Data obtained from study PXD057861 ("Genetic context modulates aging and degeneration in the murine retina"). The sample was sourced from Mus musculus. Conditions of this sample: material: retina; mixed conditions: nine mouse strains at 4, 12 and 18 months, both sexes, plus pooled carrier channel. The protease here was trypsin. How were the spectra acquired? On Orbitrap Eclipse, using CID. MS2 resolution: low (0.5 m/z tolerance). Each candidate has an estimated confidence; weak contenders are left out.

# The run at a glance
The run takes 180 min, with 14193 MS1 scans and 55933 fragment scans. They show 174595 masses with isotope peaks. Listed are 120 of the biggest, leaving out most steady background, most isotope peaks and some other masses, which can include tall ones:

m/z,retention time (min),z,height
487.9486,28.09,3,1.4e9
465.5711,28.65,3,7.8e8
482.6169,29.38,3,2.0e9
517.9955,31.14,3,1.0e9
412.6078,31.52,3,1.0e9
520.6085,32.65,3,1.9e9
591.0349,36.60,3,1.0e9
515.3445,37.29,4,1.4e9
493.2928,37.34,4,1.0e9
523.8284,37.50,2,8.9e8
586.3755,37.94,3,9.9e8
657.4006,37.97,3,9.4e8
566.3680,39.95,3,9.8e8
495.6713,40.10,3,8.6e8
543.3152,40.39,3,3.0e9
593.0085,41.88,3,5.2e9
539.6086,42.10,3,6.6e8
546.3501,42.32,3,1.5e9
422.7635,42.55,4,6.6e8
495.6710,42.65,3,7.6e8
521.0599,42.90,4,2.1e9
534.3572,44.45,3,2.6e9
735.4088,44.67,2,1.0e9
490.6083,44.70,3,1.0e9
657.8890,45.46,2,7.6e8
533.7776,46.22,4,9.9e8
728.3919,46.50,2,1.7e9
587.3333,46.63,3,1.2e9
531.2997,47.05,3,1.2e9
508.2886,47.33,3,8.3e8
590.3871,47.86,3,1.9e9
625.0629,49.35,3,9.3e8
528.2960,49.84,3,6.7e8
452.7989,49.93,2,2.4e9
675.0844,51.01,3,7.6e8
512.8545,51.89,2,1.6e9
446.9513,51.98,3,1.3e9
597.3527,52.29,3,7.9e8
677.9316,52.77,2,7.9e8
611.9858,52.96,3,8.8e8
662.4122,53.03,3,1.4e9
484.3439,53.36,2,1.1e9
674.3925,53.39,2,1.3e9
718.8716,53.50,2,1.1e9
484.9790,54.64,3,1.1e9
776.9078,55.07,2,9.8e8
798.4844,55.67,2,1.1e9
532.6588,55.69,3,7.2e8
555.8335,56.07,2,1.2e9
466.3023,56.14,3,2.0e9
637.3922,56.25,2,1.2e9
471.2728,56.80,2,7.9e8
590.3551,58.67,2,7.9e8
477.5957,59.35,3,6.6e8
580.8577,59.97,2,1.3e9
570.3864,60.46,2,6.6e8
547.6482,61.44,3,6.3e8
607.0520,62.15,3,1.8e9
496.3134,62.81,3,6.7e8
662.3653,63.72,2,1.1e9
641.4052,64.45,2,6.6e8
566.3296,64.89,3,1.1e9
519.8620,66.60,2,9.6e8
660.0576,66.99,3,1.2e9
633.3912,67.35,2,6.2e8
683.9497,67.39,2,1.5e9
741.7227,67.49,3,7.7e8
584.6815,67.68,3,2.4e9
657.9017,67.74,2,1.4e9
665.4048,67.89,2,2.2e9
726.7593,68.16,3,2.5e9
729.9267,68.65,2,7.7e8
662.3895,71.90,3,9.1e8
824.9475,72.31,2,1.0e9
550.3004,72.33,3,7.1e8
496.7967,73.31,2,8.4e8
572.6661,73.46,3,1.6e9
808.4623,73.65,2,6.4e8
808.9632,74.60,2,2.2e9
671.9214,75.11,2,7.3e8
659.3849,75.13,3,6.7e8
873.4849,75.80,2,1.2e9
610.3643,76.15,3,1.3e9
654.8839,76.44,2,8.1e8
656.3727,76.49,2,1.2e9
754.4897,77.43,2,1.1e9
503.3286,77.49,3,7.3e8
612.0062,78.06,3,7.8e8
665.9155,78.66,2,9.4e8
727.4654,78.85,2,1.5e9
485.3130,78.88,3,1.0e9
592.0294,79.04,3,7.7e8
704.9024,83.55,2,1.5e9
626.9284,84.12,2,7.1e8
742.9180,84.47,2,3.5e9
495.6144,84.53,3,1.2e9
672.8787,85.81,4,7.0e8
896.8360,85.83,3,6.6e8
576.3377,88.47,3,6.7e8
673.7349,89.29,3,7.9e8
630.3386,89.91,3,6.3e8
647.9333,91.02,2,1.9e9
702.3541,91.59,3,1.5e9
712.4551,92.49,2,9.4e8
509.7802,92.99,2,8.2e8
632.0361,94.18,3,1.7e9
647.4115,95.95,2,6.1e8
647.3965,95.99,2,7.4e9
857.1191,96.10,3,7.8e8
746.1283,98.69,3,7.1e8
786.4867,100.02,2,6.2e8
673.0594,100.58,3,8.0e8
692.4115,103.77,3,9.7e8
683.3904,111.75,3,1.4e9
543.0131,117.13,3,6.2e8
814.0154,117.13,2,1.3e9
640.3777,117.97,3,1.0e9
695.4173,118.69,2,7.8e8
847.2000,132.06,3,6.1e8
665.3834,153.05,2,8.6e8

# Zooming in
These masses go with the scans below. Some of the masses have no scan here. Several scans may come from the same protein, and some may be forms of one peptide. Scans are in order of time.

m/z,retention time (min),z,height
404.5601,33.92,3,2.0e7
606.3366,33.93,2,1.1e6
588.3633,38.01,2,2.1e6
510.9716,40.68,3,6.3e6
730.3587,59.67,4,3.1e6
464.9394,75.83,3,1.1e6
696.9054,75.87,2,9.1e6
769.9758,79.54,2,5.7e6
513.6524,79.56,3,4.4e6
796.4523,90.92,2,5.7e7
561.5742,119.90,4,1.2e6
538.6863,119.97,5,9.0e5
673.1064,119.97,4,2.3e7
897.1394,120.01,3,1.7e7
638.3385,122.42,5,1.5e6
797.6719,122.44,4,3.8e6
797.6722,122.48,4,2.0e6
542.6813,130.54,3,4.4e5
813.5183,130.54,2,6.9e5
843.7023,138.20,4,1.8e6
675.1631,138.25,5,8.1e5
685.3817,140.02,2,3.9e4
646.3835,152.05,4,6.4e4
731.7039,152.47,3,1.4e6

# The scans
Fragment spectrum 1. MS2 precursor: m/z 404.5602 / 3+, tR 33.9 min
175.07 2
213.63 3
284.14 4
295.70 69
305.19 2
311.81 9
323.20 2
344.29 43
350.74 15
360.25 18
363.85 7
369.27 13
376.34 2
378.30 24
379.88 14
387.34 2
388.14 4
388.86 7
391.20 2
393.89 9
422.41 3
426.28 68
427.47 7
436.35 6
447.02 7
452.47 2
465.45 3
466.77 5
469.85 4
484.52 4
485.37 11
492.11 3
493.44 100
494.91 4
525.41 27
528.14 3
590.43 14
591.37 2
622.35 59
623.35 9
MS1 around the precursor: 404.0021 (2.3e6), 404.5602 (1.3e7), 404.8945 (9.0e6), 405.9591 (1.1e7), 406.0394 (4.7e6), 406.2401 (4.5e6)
Top candidate: [+304.2071]-MGPPVGGHR
Confidence: 99%
Runners-up: none close
From: Heterogeneous nuclear ribonucleoprotein L (Hnrnpl, Q8R081)
Assigned peaks:
175.07 2 unknown
213.63 3 y4^2
284.14 4 unknown
295.70 69 b3^2
305.19 2 unknown
311.81 9 y6^2
323.20 2 unknown
344.29 43 b4^2
350.74 15 unknown
360.25 18 y7^2
363.85 7 unknown
369.27 13 y3
376.34 2 unknown
378.30 24 unknown
379.88 14 unknown
387.34 2 unknown
388.14 4 unknown
388.86 7 y8^2
391.20 2 unknown
393.89 9 b5^2
422.41 3 b6^2
426.28 68 y4
427.47 7 y4 13C
436.35 6 b1
447.02 7 unknown
452.47 2 unknown
465.45 3 a2
466.77 5 unknown
469.85 4 unknown
484.52 4 unknown
485.37 11 unknown
492.11 3 unknown
493.44 100 b2
494.91 4 unknown
525.41 27 y5
528.14 3 unknown
590.43 14 b3
591.37 2 b3 13C
622.35 59 y6
623.35 9 y6 13C

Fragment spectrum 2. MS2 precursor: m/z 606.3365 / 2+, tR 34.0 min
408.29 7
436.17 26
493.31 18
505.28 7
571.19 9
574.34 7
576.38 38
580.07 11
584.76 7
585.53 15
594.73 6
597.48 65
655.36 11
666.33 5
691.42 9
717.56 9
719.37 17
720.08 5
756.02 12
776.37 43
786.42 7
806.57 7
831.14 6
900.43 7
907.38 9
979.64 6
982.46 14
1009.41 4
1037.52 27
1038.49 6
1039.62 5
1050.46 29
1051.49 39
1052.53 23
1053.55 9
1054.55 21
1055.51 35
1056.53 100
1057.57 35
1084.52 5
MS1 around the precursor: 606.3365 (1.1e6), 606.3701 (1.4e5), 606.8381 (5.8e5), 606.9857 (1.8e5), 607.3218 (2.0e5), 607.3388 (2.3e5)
Top candidate: [+304.2071]-MGPPVGGHR
Confidence: 99%
Runners-up: none close
From: Heterogeneous nuclear ribonucleoprotein L (Hnrnpl, Q8R081)
Assigned peaks:
408.29 7 a1
436.17 26 b1
493.31 18 b2
505.28 7 unknown
571.19 9 unknown
574.34 7 unknown
576.38 38 unknown
580.07 11 unknown
584.76 7 unknown
585.53 15 unknown
594.73 6 unknown
597.48 65 prec-H2O^2
655.36 11 unknown
666.33 5 unknown
691.42 9 unknown
717.56 9 unknown
719.37 17 y7
720.08 5 unknown
756.02 12 unknown
776.37 43 y8
786.42 7 b5
806.57 7 unknown
831.14 6 unknown
900.43 7 b7
907.38 9 unknown
979.64 6 unknown
982.46 14 unknown
1009.41 4 unknown
1037.52 27 b8
1038.49 6 b8 13C
1039.62 5 unknown
1050.46 29 unknown
1051.49 39 unknown
1052.53 23 unknown
1053.55 9 unknown
1054.55 21 unknown
1055.51 35 unknown
1056.53 100 unknown
1057.57 35 unknown
1084.52 5 unknown

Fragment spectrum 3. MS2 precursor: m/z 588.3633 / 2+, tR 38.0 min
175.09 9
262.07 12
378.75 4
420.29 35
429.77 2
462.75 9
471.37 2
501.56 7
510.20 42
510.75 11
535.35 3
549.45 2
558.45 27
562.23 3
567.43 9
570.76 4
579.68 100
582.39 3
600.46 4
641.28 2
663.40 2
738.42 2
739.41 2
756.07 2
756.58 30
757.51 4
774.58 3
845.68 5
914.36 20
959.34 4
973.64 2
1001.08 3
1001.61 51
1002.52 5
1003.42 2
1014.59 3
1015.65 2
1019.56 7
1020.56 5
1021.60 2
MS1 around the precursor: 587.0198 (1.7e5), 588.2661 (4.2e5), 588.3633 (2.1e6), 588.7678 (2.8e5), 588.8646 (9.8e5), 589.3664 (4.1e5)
Top candidate: [+304.2071]-DIQLARR
Confidence: 80%
Runners-up: none close
From: Histone H3.3 (H3-3a, P84244) (or a close relative), if the peptide is right
Assigned peaks:
175.09 9 y1
262.07 12 unknown
378.75 4 y6^2
420.29 35 b1
429.77 2 unknown
462.75 9 unknown
471.37 2 unknown
501.56 7 unknown
510.20 42 unknown
510.75 11 unknown
535.35 3 unknown
549.45 2 unknown
558.45 27 unknown
562.23 3 unknown
567.43 9 unknown
570.76 4 unknown
579.68 100 prec-H2O^2
582.39 3 unknown
600.46 4 unknown
641.28 2 unknown
663.40 2 unknown
738.42 2 unknown
739.41 2 y6-NH3
756.07 2 unknown
756.58 30 y6
757.51 4 unknown
774.58 3 b4
845.68 5 b5
914.36 20 unknown
959.34 4 unknown
973.64 2 a6
1001.08 3 unknown
1001.61 51 b6
1002.52 5 b6 13C
1003.42 2 unknown
1014.59 3 unknown
1015.65 2 unknown
1019.56 7 unknown
1020.56 5 unknown
1021.60 2 unknown

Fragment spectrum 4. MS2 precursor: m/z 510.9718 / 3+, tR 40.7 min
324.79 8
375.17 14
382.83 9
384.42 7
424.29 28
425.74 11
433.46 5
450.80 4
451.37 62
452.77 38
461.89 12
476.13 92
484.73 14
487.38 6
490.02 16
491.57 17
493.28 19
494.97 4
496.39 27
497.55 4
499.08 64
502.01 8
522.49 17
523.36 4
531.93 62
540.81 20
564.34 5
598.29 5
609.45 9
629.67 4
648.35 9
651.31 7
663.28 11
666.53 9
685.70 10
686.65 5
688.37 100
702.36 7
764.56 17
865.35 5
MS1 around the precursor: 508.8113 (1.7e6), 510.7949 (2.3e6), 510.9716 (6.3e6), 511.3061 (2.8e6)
Top candidate: [+304.2071]-STAVTTGSAK[+304.2071]
Confidence: 99%
Runners-up: none close
From: RNA-binding protein Raly (Raly, Q64012)
Assigned peaks:
324.79 8 unknown
375.17 14 unknown
382.83 9 b5^2
384.42 7 y5^2
424.29 28 b6-H2O^2
425.74 11 unknown
433.46 5 unknown
450.80 4 unknown
451.37 62 y1
452.77 38 b7-H2O^2
461.89 12 b7^2
476.13 92 unknown
484.73 14 y7^2
487.38 6 unknown
490.02 16 unknown
491.57 17 unknown
493.28 19 b2
494.97 4 unknown
496.39 27 b8-H2O^2
497.55 4 unknown
499.08 64 unknown
502.01 8 unknown
522.49 17 y2
523.36 4 y2 13C
531.93 62 b9-H2O^2
540.81 20 b9^2
564.34 5 b3
598.29 5 unknown
609.45 9 y3
629.67 4 unknown
648.35 9 unknown
651.31 7 unknown
663.28 11 b4
666.53 9 y4
685.70 10 unknown
686.65 5 unknown
688.37 100 unknown
702.36 7 unknown
764.56 17 b5
865.35 5 b6

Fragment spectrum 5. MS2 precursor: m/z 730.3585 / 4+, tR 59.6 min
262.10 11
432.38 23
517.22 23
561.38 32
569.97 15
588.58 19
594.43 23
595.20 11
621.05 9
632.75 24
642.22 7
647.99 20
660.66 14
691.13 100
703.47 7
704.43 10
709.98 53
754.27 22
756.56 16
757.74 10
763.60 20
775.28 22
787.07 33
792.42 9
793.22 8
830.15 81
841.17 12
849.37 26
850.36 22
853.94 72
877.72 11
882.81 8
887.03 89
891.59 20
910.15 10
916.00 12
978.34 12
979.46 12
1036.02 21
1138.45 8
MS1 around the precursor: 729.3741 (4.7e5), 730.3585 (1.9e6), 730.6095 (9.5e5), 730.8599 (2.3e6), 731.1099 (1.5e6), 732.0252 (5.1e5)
Top candidate: [+304.2071]-PK[+304.2071]HEFSVDMTC[+57.0215]EGC[+57.0215]AEAVSR
Confidence: 99%
Runners-up: none close
From: Copper transport protein ATOX1 (Atox1, O08997)
Assigned peaks:
262.10 11 y2
432.38 23 y4
517.22 23 unknown
561.38 32 y5
569.97 15 y10^2
588.58 19 unknown
594.43 23 unknown
595.20 11 unknown
621.05 9 unknown
632.75 24 unknown
642.22 7 unknown
647.99 20 b11^3
660.66 14 unknown
691.13 100 b12^3
703.47 7 unknown
704.43 10 unknown
709.98 53 b13^3
754.27 22 unknown
756.56 16 unknown
757.74 10 unknown
763.60 20 unknown
775.28 22 b8^2 or y7-NH3
787.07 33 b15^3
792.42 9 y7
793.22 8 unknown
830.15 81 b16^3
841.17 12 unknown
849.37 26 y8
850.36 22 unknown
853.94 72 unknown
877.72 11 unknown
882.81 8 unknown
887.03 89 unknown
891.59 20 unknown
910.15 10 y16^2
916.00 12 unknown
978.34 12 y9
979.46 12 unknown
1036.02 21 unknown
1138.45 8 y10

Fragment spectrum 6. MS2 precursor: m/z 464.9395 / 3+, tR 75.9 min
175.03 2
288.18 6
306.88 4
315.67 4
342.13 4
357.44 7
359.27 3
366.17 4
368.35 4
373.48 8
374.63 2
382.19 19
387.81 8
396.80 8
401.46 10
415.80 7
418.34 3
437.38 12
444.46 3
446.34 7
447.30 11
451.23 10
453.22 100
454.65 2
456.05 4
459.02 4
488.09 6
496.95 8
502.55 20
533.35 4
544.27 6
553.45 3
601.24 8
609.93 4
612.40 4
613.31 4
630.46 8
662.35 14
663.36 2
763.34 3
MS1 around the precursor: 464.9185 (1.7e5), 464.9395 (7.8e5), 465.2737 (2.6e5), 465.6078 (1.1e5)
Top candidate: [+304.2071]-LDETQTLLR
Confidence: 99%
Runners-up: none close
From: Dynactin subunit 1 (Dctn1, O08788)
Assigned peaks:
175.03 2 y1
288.18 6 y2
306.88 4 unknown
315.67 4 unknown
342.13 4 unknown
357.44 7 unknown
359.27 3 unknown
366.17 4 unknown
368.35 4 unknown
373.48 8 b4-H2O^2
374.63 2 unknown
382.19 19 b4^2
387.81 8 unknown
396.80 8 unknown
401.46 10 y3
415.80 7 unknown
418.34 3 b1
437.38 12 b5-H2O^2
444.46 3 unknown
446.34 7 b5^2
447.30 11 unknown
451.23 10 unknown
453.22 100 unknown
454.65 2 unknown
456.05 4 unknown
459.02 4 unknown
488.09 6 unknown
496.95 8 b6^2
502.55 20 y4
533.35 4 b2
544.27 6 unknown
553.45 3 b7^2
601.24 8 unknown
609.93 4 b8^2
612.40 4 unknown
613.31 4 unknown
630.46 8 y5
662.35 14 b3
663.36 2 b3 13C
763.34 3 b4

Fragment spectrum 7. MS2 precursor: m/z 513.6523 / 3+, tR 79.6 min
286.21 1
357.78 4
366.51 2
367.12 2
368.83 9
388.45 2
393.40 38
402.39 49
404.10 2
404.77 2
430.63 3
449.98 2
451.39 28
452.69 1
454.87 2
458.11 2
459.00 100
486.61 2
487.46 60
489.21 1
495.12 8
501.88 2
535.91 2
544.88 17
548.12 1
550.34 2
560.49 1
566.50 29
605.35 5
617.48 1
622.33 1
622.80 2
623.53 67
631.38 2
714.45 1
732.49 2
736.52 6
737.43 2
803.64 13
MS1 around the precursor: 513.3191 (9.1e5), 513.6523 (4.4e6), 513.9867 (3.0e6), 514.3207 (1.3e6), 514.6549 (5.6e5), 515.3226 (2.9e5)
Top candidate: [+304.2071]-AALATALGDK[+304.2071]
Confidence: 99%
Runners-up: none close
From: Lamin-B1 (Lmnb1, P14733)
Assigned peaks:
286.21 1 unknown
357.78 4 b5-H2O^2
366.51 2 unknown
367.12 2 b5^2
368.83 9 y4^2
388.45 2 unknown
393.40 38 b6-H2O^2
402.39 49 b6^2
404.10 2 unknown
404.77 2 unknown
430.63 3 unknown
449.98 2 unknown
451.39 28 y1
452.69 1 unknown
454.87 2 unknown
458.11 2 unknown
459.00 100 b7^2
486.61 2 unknown
487.46 60 b8^2
489.21 1 unknown
495.12 8 unknown
501.88 2 unknown
535.91 2 unknown
544.88 17 b9^2
548.12 1 unknown
550.34 2 unknown
560.49 1 unknown
566.50 29 y2
605.35 5 y3-H2O
617.48 1 unknown
622.33 1 unknown
622.80 2 unknown
623.53 67 y3
631.38 2 unknown
714.45 1 unknown
732.49 2 b5
736.52 6 y4
737.43 2 y4 13C
803.64 13 b6

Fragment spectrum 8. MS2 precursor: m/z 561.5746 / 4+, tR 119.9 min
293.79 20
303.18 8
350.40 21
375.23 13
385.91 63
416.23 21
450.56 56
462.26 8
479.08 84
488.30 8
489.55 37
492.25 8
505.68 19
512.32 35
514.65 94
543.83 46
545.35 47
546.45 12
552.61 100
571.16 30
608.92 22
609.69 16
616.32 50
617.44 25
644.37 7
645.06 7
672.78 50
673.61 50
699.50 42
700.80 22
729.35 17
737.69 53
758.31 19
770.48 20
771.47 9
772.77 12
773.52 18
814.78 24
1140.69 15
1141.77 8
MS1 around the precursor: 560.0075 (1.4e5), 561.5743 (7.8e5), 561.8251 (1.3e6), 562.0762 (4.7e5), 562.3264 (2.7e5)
Top candidate: [+304.2071]-IAPLAEGALPYNLAELQR
Confidence: 99%
Runners-up: none close
From: Electrogenic aspartate/glutamate antiporter SLC25A12, mitochondrial (Slc25a12, Q8BH59)
Assigned peaks:
293.79 20 b3^2
303.18 8 y2
350.40 21 b4^2
375.23 13 unknown
385.91 63 b5^2
416.23 21 y3
450.56 56 unknown
462.26 8 unknown
479.08 84 unknown
488.30 8 unknown
489.55 37 unknown
492.25 8 unknown
505.68 19 unknown
512.32 35 unknown
514.65 94 unknown
543.83 46 unknown
545.35 47 y4
546.45 12 y4 13C
552.61 100 y9^2
571.16 30 b9^2
608.92 22 y10^2
609.69 16 unknown
616.32 50 y5
617.44 25 y5 13C
644.37 7 y11^2
645.06 7 unknown
672.78 50 y12^2
673.61 50 unknown
699.50 42 b4
700.80 22 b11^2
729.35 17 y6
737.69 53 y13^2
758.31 19 b12^2
770.48 20 b5
771.47 9 b5 13C
772.77 12 y14^2
773.52 18 unknown
814.78 24 b13^2
1140.69 15 b9
1141.77 8 b9 13C

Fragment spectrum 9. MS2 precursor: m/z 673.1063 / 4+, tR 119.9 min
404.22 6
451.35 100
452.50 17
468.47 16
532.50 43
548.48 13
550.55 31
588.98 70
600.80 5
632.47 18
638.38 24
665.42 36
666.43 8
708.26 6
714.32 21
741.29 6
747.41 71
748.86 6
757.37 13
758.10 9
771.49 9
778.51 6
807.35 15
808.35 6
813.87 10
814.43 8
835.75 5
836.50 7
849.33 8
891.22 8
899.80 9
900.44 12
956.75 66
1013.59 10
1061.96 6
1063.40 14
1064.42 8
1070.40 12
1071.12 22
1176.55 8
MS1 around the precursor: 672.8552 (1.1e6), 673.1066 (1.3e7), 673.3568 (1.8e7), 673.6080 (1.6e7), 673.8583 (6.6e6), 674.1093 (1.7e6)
Top candidate: [+304.2071]-DQMQQQLSDYEQLLDVK[+304.2071]
Confidence: 99%
Runners-up: none close
From: Lamin-B1 (Lmnb1, P14733)
Assigned peaks:
404.22 6 b4^2
451.35 100 y1
452.50 17 y1 13C
468.47 16 b5^2
532.50 43 y2-H2O or b6^2
548.48 13 b2
550.55 31 y2
588.98 70 b7^2
600.80 5 unknown
632.47 18 b8^2
638.38 24 unknown
665.42 36 y3
666.43 8 y3 13C
708.26 6 unknown
714.32 21 y9^2
741.29 6 unknown
747.41 71 unknown
748.86 6 unknown
757.37 13 y10^2
758.10 9 unknown
771.49 9 b10^2
778.51 6 y4
807.35 15 b4
808.35 6 b4 13C
813.87 10 y11^2
814.43 8 unknown
835.75 5 b11^2
836.50 7 unknown
849.33 8 unknown
891.22 8 unknown
899.80 9 b12^2
900.44 12 unknown
956.75 66 b13^2
1013.59 10 unknown
1061.96 6 unknown
1063.40 14 b6
1064.42 8 b6 13C
1070.40 12 b15^2
1071.12 22 unknown
1176.55 8 b7

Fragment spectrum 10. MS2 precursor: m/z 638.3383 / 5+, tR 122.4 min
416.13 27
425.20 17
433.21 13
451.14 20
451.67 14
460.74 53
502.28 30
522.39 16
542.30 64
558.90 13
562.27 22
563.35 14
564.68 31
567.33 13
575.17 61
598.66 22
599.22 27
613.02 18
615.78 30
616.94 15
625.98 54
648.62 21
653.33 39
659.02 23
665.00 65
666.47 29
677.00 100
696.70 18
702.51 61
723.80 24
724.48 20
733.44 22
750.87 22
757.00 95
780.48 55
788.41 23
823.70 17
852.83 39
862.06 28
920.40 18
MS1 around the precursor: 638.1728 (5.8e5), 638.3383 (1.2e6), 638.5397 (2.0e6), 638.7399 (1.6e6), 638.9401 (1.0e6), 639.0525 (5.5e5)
Top candidate: [+304.2071]-QEASEAYLVGLFEDTNLC[+57.0215]AIHAK[+304.2071]
Confidence: 99%
Runners-up: none close
From: Histone H3.3 (H3-3a, P84244) (or a close relative)
Assigned peaks:
416.13 27 unknown
425.20 17 unknown
433.21 13 b1
451.14 20 y1
451.67 14 unknown
460.74 53 unknown
502.28 30 y6^2
522.39 16 y2
542.30 64 unknown
558.90 13 y7^2
562.27 22 b2
563.35 14 unknown
564.68 31 unknown
567.33 13 unknown
575.17 61 y12^3
598.66 22 unknown
599.22 27 unknown
613.02 18 unknown
615.78 30 unknown
616.94 15 unknown
625.98 54 unknown
648.62 21 unknown
653.33 39 unknown
659.02 23 unknown
665.00 65 y15^3
666.47 29 y9^2
677.00 100 unknown
696.70 18 unknown
702.51 61 y16^3 or b4-H2O
723.80 24 unknown
724.48 20 unknown
733.44 22 b11^2
750.87 22 unknown
757.00 95 y17^3
780.48 55 y18^3
788.41 23 y11^2
823.70 17 y19^3
852.83 39 unknown
862.06 28 y12^2
920.40 18 b6

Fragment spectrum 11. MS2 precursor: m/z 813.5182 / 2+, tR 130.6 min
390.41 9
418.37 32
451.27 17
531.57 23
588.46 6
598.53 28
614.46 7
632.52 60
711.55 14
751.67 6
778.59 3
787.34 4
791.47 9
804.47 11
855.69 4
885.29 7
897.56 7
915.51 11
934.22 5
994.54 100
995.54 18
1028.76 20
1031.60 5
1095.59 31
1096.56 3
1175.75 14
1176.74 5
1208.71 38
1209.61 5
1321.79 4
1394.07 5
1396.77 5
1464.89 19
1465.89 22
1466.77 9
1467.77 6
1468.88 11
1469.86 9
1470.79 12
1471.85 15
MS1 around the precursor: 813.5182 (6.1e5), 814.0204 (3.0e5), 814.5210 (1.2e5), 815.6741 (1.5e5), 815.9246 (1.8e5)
Top candidate: [+304.2071]-ILTPWLFK[+304.2071]
Confidence: 99%
Runners-up: none close
From: Ral GTPase-activating protein subunit alpha-1 (Ralgapa1, Q6GYP7)
Assigned peaks:
390.41 9 a1
418.37 32 b1
451.27 17 y1
531.57 23 b2
588.46 6 unknown
598.53 28 y2
614.46 7 b3-H2O
632.52 60 b3
711.55 14 y3
751.67 6 unknown
778.59 3 unknown
787.34 4 unknown
791.47 9 unknown
804.47 11 prec-H2O^2
855.69 4 unknown
885.29 7 unknown
897.56 7 unknown
915.51 11 b5
934.22 5 unknown
994.54 100 y5
995.54 18 y5 13C
1028.76 20 b6
1031.60 5 unknown
1095.59 31 y6
1096.56 3 y6 13C
1175.75 14 b7
1176.74 5 b7 13C
1208.71 38 y7
1209.61 5 y7 13C
1321.79 4 unknown
1394.07 5 unknown
1396.77 5 unknown
1464.89 19 unknown
1465.89 22 unknown
1466.77 9 unknown
1467.77 6 unknown
1468.88 11 unknown
1469.86 9 unknown
1470.79 12 unknown
1471.85 15 unknown

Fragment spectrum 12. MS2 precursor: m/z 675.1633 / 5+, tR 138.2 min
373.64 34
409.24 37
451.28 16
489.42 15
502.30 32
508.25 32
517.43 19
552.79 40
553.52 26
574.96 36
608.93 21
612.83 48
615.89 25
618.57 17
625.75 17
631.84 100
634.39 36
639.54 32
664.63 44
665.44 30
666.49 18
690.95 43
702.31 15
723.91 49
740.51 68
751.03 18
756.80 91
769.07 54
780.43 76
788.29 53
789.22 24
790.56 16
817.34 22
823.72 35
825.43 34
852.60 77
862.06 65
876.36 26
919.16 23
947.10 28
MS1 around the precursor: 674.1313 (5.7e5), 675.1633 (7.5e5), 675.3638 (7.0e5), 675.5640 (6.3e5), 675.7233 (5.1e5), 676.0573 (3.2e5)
Compared with scan 10, this peptide measures about 184.12 Da heavier. Shared peaks include scan 10's y1, y12^2 and y19^3.
Top candidate: [+304.2071]-ALQEASEAYLVGLFEDTNLC[+57.0215]AIHAK[+304.2071]
Confidence: 99%
Runners-up: none close
From: Histone H3.3 (H3-3a, P84244) (or a close relative)
Assigned peaks:
373.64 34 unknown
409.24 37 unknown
451.28 16 y1
489.42 15 b2
502.30 32 unknown
508.25 32 unknown
517.43 19 b7^2
552.79 40 unknown
553.52 26 unknown
574.96 36 unknown
608.93 21 unknown
612.83 48 y13^3
615.89 25 y8^2
618.57 17 unknown
625.75 17 unknown
631.84 100 y14^3
634.39 36 unknown
639.54 32 unknown
664.63 44 unknown
665.44 30 unknown
666.49 18 unknown
690.95 43 unknown
702.31 15 unknown
723.91 49 unknown
740.51 68 unknown
751.03 18 unknown
756.80 91 unknown
769.07 54 b12^2
780.43 76 unknown
788.29 53 unknown
789.22 24 unknown
790.56 16 unknown
817.34 22 b5
823.72 35 y19^3
825.43 34 b13^2 or y5-H2O
852.60 77 y20^3
862.06 65 y12^2
876.36 26 y21^3
919.16 23 unknown
947.10 28 y14^2

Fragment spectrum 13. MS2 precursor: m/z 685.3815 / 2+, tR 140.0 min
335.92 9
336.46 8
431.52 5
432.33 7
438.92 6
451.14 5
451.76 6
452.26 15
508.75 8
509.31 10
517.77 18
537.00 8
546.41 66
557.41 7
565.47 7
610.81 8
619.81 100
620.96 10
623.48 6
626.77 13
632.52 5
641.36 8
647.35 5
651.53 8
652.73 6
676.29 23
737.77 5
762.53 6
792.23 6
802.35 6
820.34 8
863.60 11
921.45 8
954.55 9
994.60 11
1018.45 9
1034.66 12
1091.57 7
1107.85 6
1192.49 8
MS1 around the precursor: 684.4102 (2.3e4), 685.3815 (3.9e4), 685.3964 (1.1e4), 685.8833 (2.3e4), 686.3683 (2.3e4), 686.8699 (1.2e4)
Top candidate: [+304.2071]-SDALETLGFL
Confidence: 90%
Runners-up: none close
From: Heterogeneous nuclear ribonucleoprotein L (Hnrnpl, Q8R081)
Assigned peaks:
335.92 9 y3
336.46 8 unknown
431.52 5 unknown
432.33 7 unknown
438.92 6 unknown
451.14 5 unknown
451.76 6 unknown
452.26 15 unknown
508.75 8 unknown
509.31 10 unknown
517.77 18 unknown
537.00 8 unknown
546.41 66 unknown
557.41 7 unknown
565.47 7 unknown
610.81 8 unknown
619.81 100 unknown
620.96 10 unknown
623.48 6 unknown
626.77 13 unknown
632.52 5 unknown
641.36 8 unknown
647.35 5 unknown
651.53 8 unknown
652.73 6 unknown
676.29 23 prec-H2O^2
737.77 5 unknown
762.53 6 unknown
792.23 6 unknown
802.35 6 b5-H2O
820.34 8 b5
863.60 11 y8
921.45 8 b6
954.55 9 unknown
994.60 11 unknown
1018.45 9 unknown
1034.66 12 b7
1091.57 7 b8
1107.85 6 unknown
1192.49 8 unknown

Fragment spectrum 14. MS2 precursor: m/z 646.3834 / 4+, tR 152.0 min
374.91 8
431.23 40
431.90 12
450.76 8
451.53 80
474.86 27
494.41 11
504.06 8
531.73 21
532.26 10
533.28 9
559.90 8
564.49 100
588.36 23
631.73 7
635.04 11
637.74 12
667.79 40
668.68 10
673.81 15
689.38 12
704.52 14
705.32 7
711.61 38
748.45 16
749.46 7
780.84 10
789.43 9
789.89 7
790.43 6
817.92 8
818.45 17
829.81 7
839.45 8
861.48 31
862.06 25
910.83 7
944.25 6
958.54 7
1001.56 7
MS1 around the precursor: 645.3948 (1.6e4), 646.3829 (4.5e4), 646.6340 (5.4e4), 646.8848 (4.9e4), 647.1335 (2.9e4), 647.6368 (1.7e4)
Top candidate: [+304.2071]-IGC[+57.0215]LLSGGLDSSLVAASLLK[+304.2071]
Confidence: 99%
Runners-up: none close
From: Asparagine synthetase [glutamine-hydrolyzing] (Asns, Q61024)
Assigned peaks:
374.91 8 b4^2
431.23 40 unknown
431.90 12 unknown
450.76 8 unknown
451.53 80 y1
474.86 27 unknown
494.41 11 unknown
504.06 8 unknown
531.73 21 unknown
532.26 10 unknown
533.28 9 unknown
559.90 8 y8^2
564.49 100 y2
588.36 23 unknown
631.73 7 unknown
635.04 11 unknown
637.74 12 unknown
667.79 40 unknown
668.68 10 unknown
673.81 15 unknown
689.38 12 b11^2
704.52 14 y11^2
705.32 7 unknown
711.61 38 unknown
748.45 16 b4
749.46 7 b4 13C
780.84 10 unknown
789.43 9 y13^2 or b13^2
789.89 7 unknown
790.43 6 unknown
817.92 8 y14^2
818.45 17 unknown
829.81 7 unknown
839.45 8 b14^2
861.48 31 b5 or y15^2
862.06 25 unknown
910.83 7 unknown
944.25 6 unknown
958.54 7 unknown
1001.56 7 unknown

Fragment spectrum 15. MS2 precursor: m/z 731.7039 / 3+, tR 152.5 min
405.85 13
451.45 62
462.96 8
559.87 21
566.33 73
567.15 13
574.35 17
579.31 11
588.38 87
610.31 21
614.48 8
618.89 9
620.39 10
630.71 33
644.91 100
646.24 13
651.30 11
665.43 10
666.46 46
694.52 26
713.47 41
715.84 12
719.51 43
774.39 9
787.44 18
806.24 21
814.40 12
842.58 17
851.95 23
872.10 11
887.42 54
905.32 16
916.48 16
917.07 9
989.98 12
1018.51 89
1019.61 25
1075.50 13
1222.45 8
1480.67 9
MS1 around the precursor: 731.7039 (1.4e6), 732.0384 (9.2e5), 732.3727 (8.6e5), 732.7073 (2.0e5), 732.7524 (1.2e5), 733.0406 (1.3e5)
Top candidate: [+42.0106]-ATFEEVSVLGFEEFDK[+304.2071]
Confidence: 99%
Runners-up: none close
From: Thioredoxin domain-containing protein 17 (Txndc17, Q9CQM5)
Assigned peaks:
405.85 13 unknown
451.45 62 y1
462.96 8 unknown
559.87 21 y6^2
566.33 73 y2
567.15 13 y2 13C
574.35 17 unknown
579.31 11 unknown
588.38 87 y7^2
610.31 21 unknown
614.48 8 unknown
618.89 9 unknown
620.39 10 b5
630.71 33 unknown
644.91 100 y8^2
646.24 13 unknown
651.30 11 unknown
665.43 10 unknown
666.46 46 unknown
694.52 26 y9^2
713.47 41 y3
715.84 12 unknown
719.51 43 b6
774.39 9 unknown
787.44 18 y11^2
806.24 21 b7
814.40 12 b14^2
842.58 17 y4
851.95 23 y12^2
872.10 11 b15^2
887.42 54 b8-H2O
905.32 16 b8
916.48 16 y13^2
917.07 9 unknown
989.98 12 y14^2
1018.51 89 b9
1019.61 25 b9 13C
1075.50 13 b10
1222.45 8 b11
1480.67 9 b13

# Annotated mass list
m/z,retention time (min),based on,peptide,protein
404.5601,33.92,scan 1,[+304.2071]-MGPPVGGHR,Hnrnpl
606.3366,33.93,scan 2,[+304.2071]-MGPPVGGHR,Hnrnpl
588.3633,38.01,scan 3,[+304.2071]-DIQLARR (uncertain),"H3-3a (or a close relative), if the peptide is right"
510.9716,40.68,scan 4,[+304.2071]-STAVTTGSAK[+304.2071],Raly
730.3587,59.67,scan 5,[+304.2071]-PK[+304.2071]HEFSVDMTC[+57.0215]EGC[+57.0215]AEAVSR,Atox1
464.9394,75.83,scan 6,[+304.2071]-LDETQTLLR,Dctn1
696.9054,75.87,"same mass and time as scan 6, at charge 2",[+304.2071]-LDETQTLLR,Dctn1
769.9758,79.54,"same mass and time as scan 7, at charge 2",[+304.2071]-AALATALGDK[+304.2071],Lmnb1
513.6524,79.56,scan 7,[+304.2071]-AALATALGDK[+304.2071],Lmnb1
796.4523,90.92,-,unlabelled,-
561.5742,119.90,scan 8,[+304.2071]-IAPLAEGALPYNLAELQR,Slc25a12
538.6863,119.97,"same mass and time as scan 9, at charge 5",[+304.2071]-DQMQQQLSDYEQLLDVK[+304.2071],Lmnb1
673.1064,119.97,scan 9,[+304.2071]-DQMQQQLSDYEQLLDVK[+304.2071],Lmnb1
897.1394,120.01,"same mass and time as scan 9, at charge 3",[+304.2071]-DQMQQQLSDYEQLLDVK[+304.2071],Lmnb1
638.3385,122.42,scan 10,[+304.2071]-QEASEAYLVGLFEDTNLC[+57.0215]AIHAK[+304.2071],H3-3a (or a close relative)
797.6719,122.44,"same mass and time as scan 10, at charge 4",[+304.2071]-QEASEAYLVGLFEDTNLC[+57.0215]AIHAK[+304.2071],H3-3a (or a close relative)
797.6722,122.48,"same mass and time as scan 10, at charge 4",[+304.2071]-QEASEAYLVGLFEDTNLC[+57.0215]AIHAK[+304.2071],H3-3a (or a close relative)
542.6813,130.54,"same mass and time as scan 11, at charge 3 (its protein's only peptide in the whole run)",[+304.2071]-ILTPWLFK[+304.2071],Ralgapa1 (rests on one peptide)
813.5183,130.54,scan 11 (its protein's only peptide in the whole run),[+304.2071]-ILTPWLFK[+304.2071],Ralgapa1 (rests on one peptide)
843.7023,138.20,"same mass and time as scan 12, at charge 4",[+304.2071]-ALQEASEAYLVGLFEDTNLC[+57.0215]AIHAK[+304.2071],H3-3a (or a close relative)
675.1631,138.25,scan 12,[+304.2071]-ALQEASEAYLVGLFEDTNLC[+57.0215]AIHAK[+304.2071],H3-3a (or a close relative)
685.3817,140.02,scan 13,[+304.2071]-SDALETLGFL,Hnrnpl
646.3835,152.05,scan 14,[+304.2071]-IGC[+57.0215]LLSGGLDSSLVAASLLK[+304.2071],Asns
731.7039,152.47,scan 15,[+42.0106]-ATFEEVSVLGFEEFDK[+304.2071],Txndc17

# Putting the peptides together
- Scans 1, 2 and 13: 2 peptides of Heterogeneous nuclear ribonucleoprotein L (Hnrnpl, Q8R081). These scans cover residues 342-350 and 550-559 of its 586 residues.
- Scans 7 and 9: 2 peptides of Lamin-B1 (Lmnb1, P14733). These scans cover residues 148-157 and 352-368 of its 588 residues.
- Scans 10 and 12: 2 peptides of Histone H3.3 (H3-3a, P84244). These scans cover residues 92-116 of its 136 residues. Each could also come from a close relative. Scan 3 may belong here too.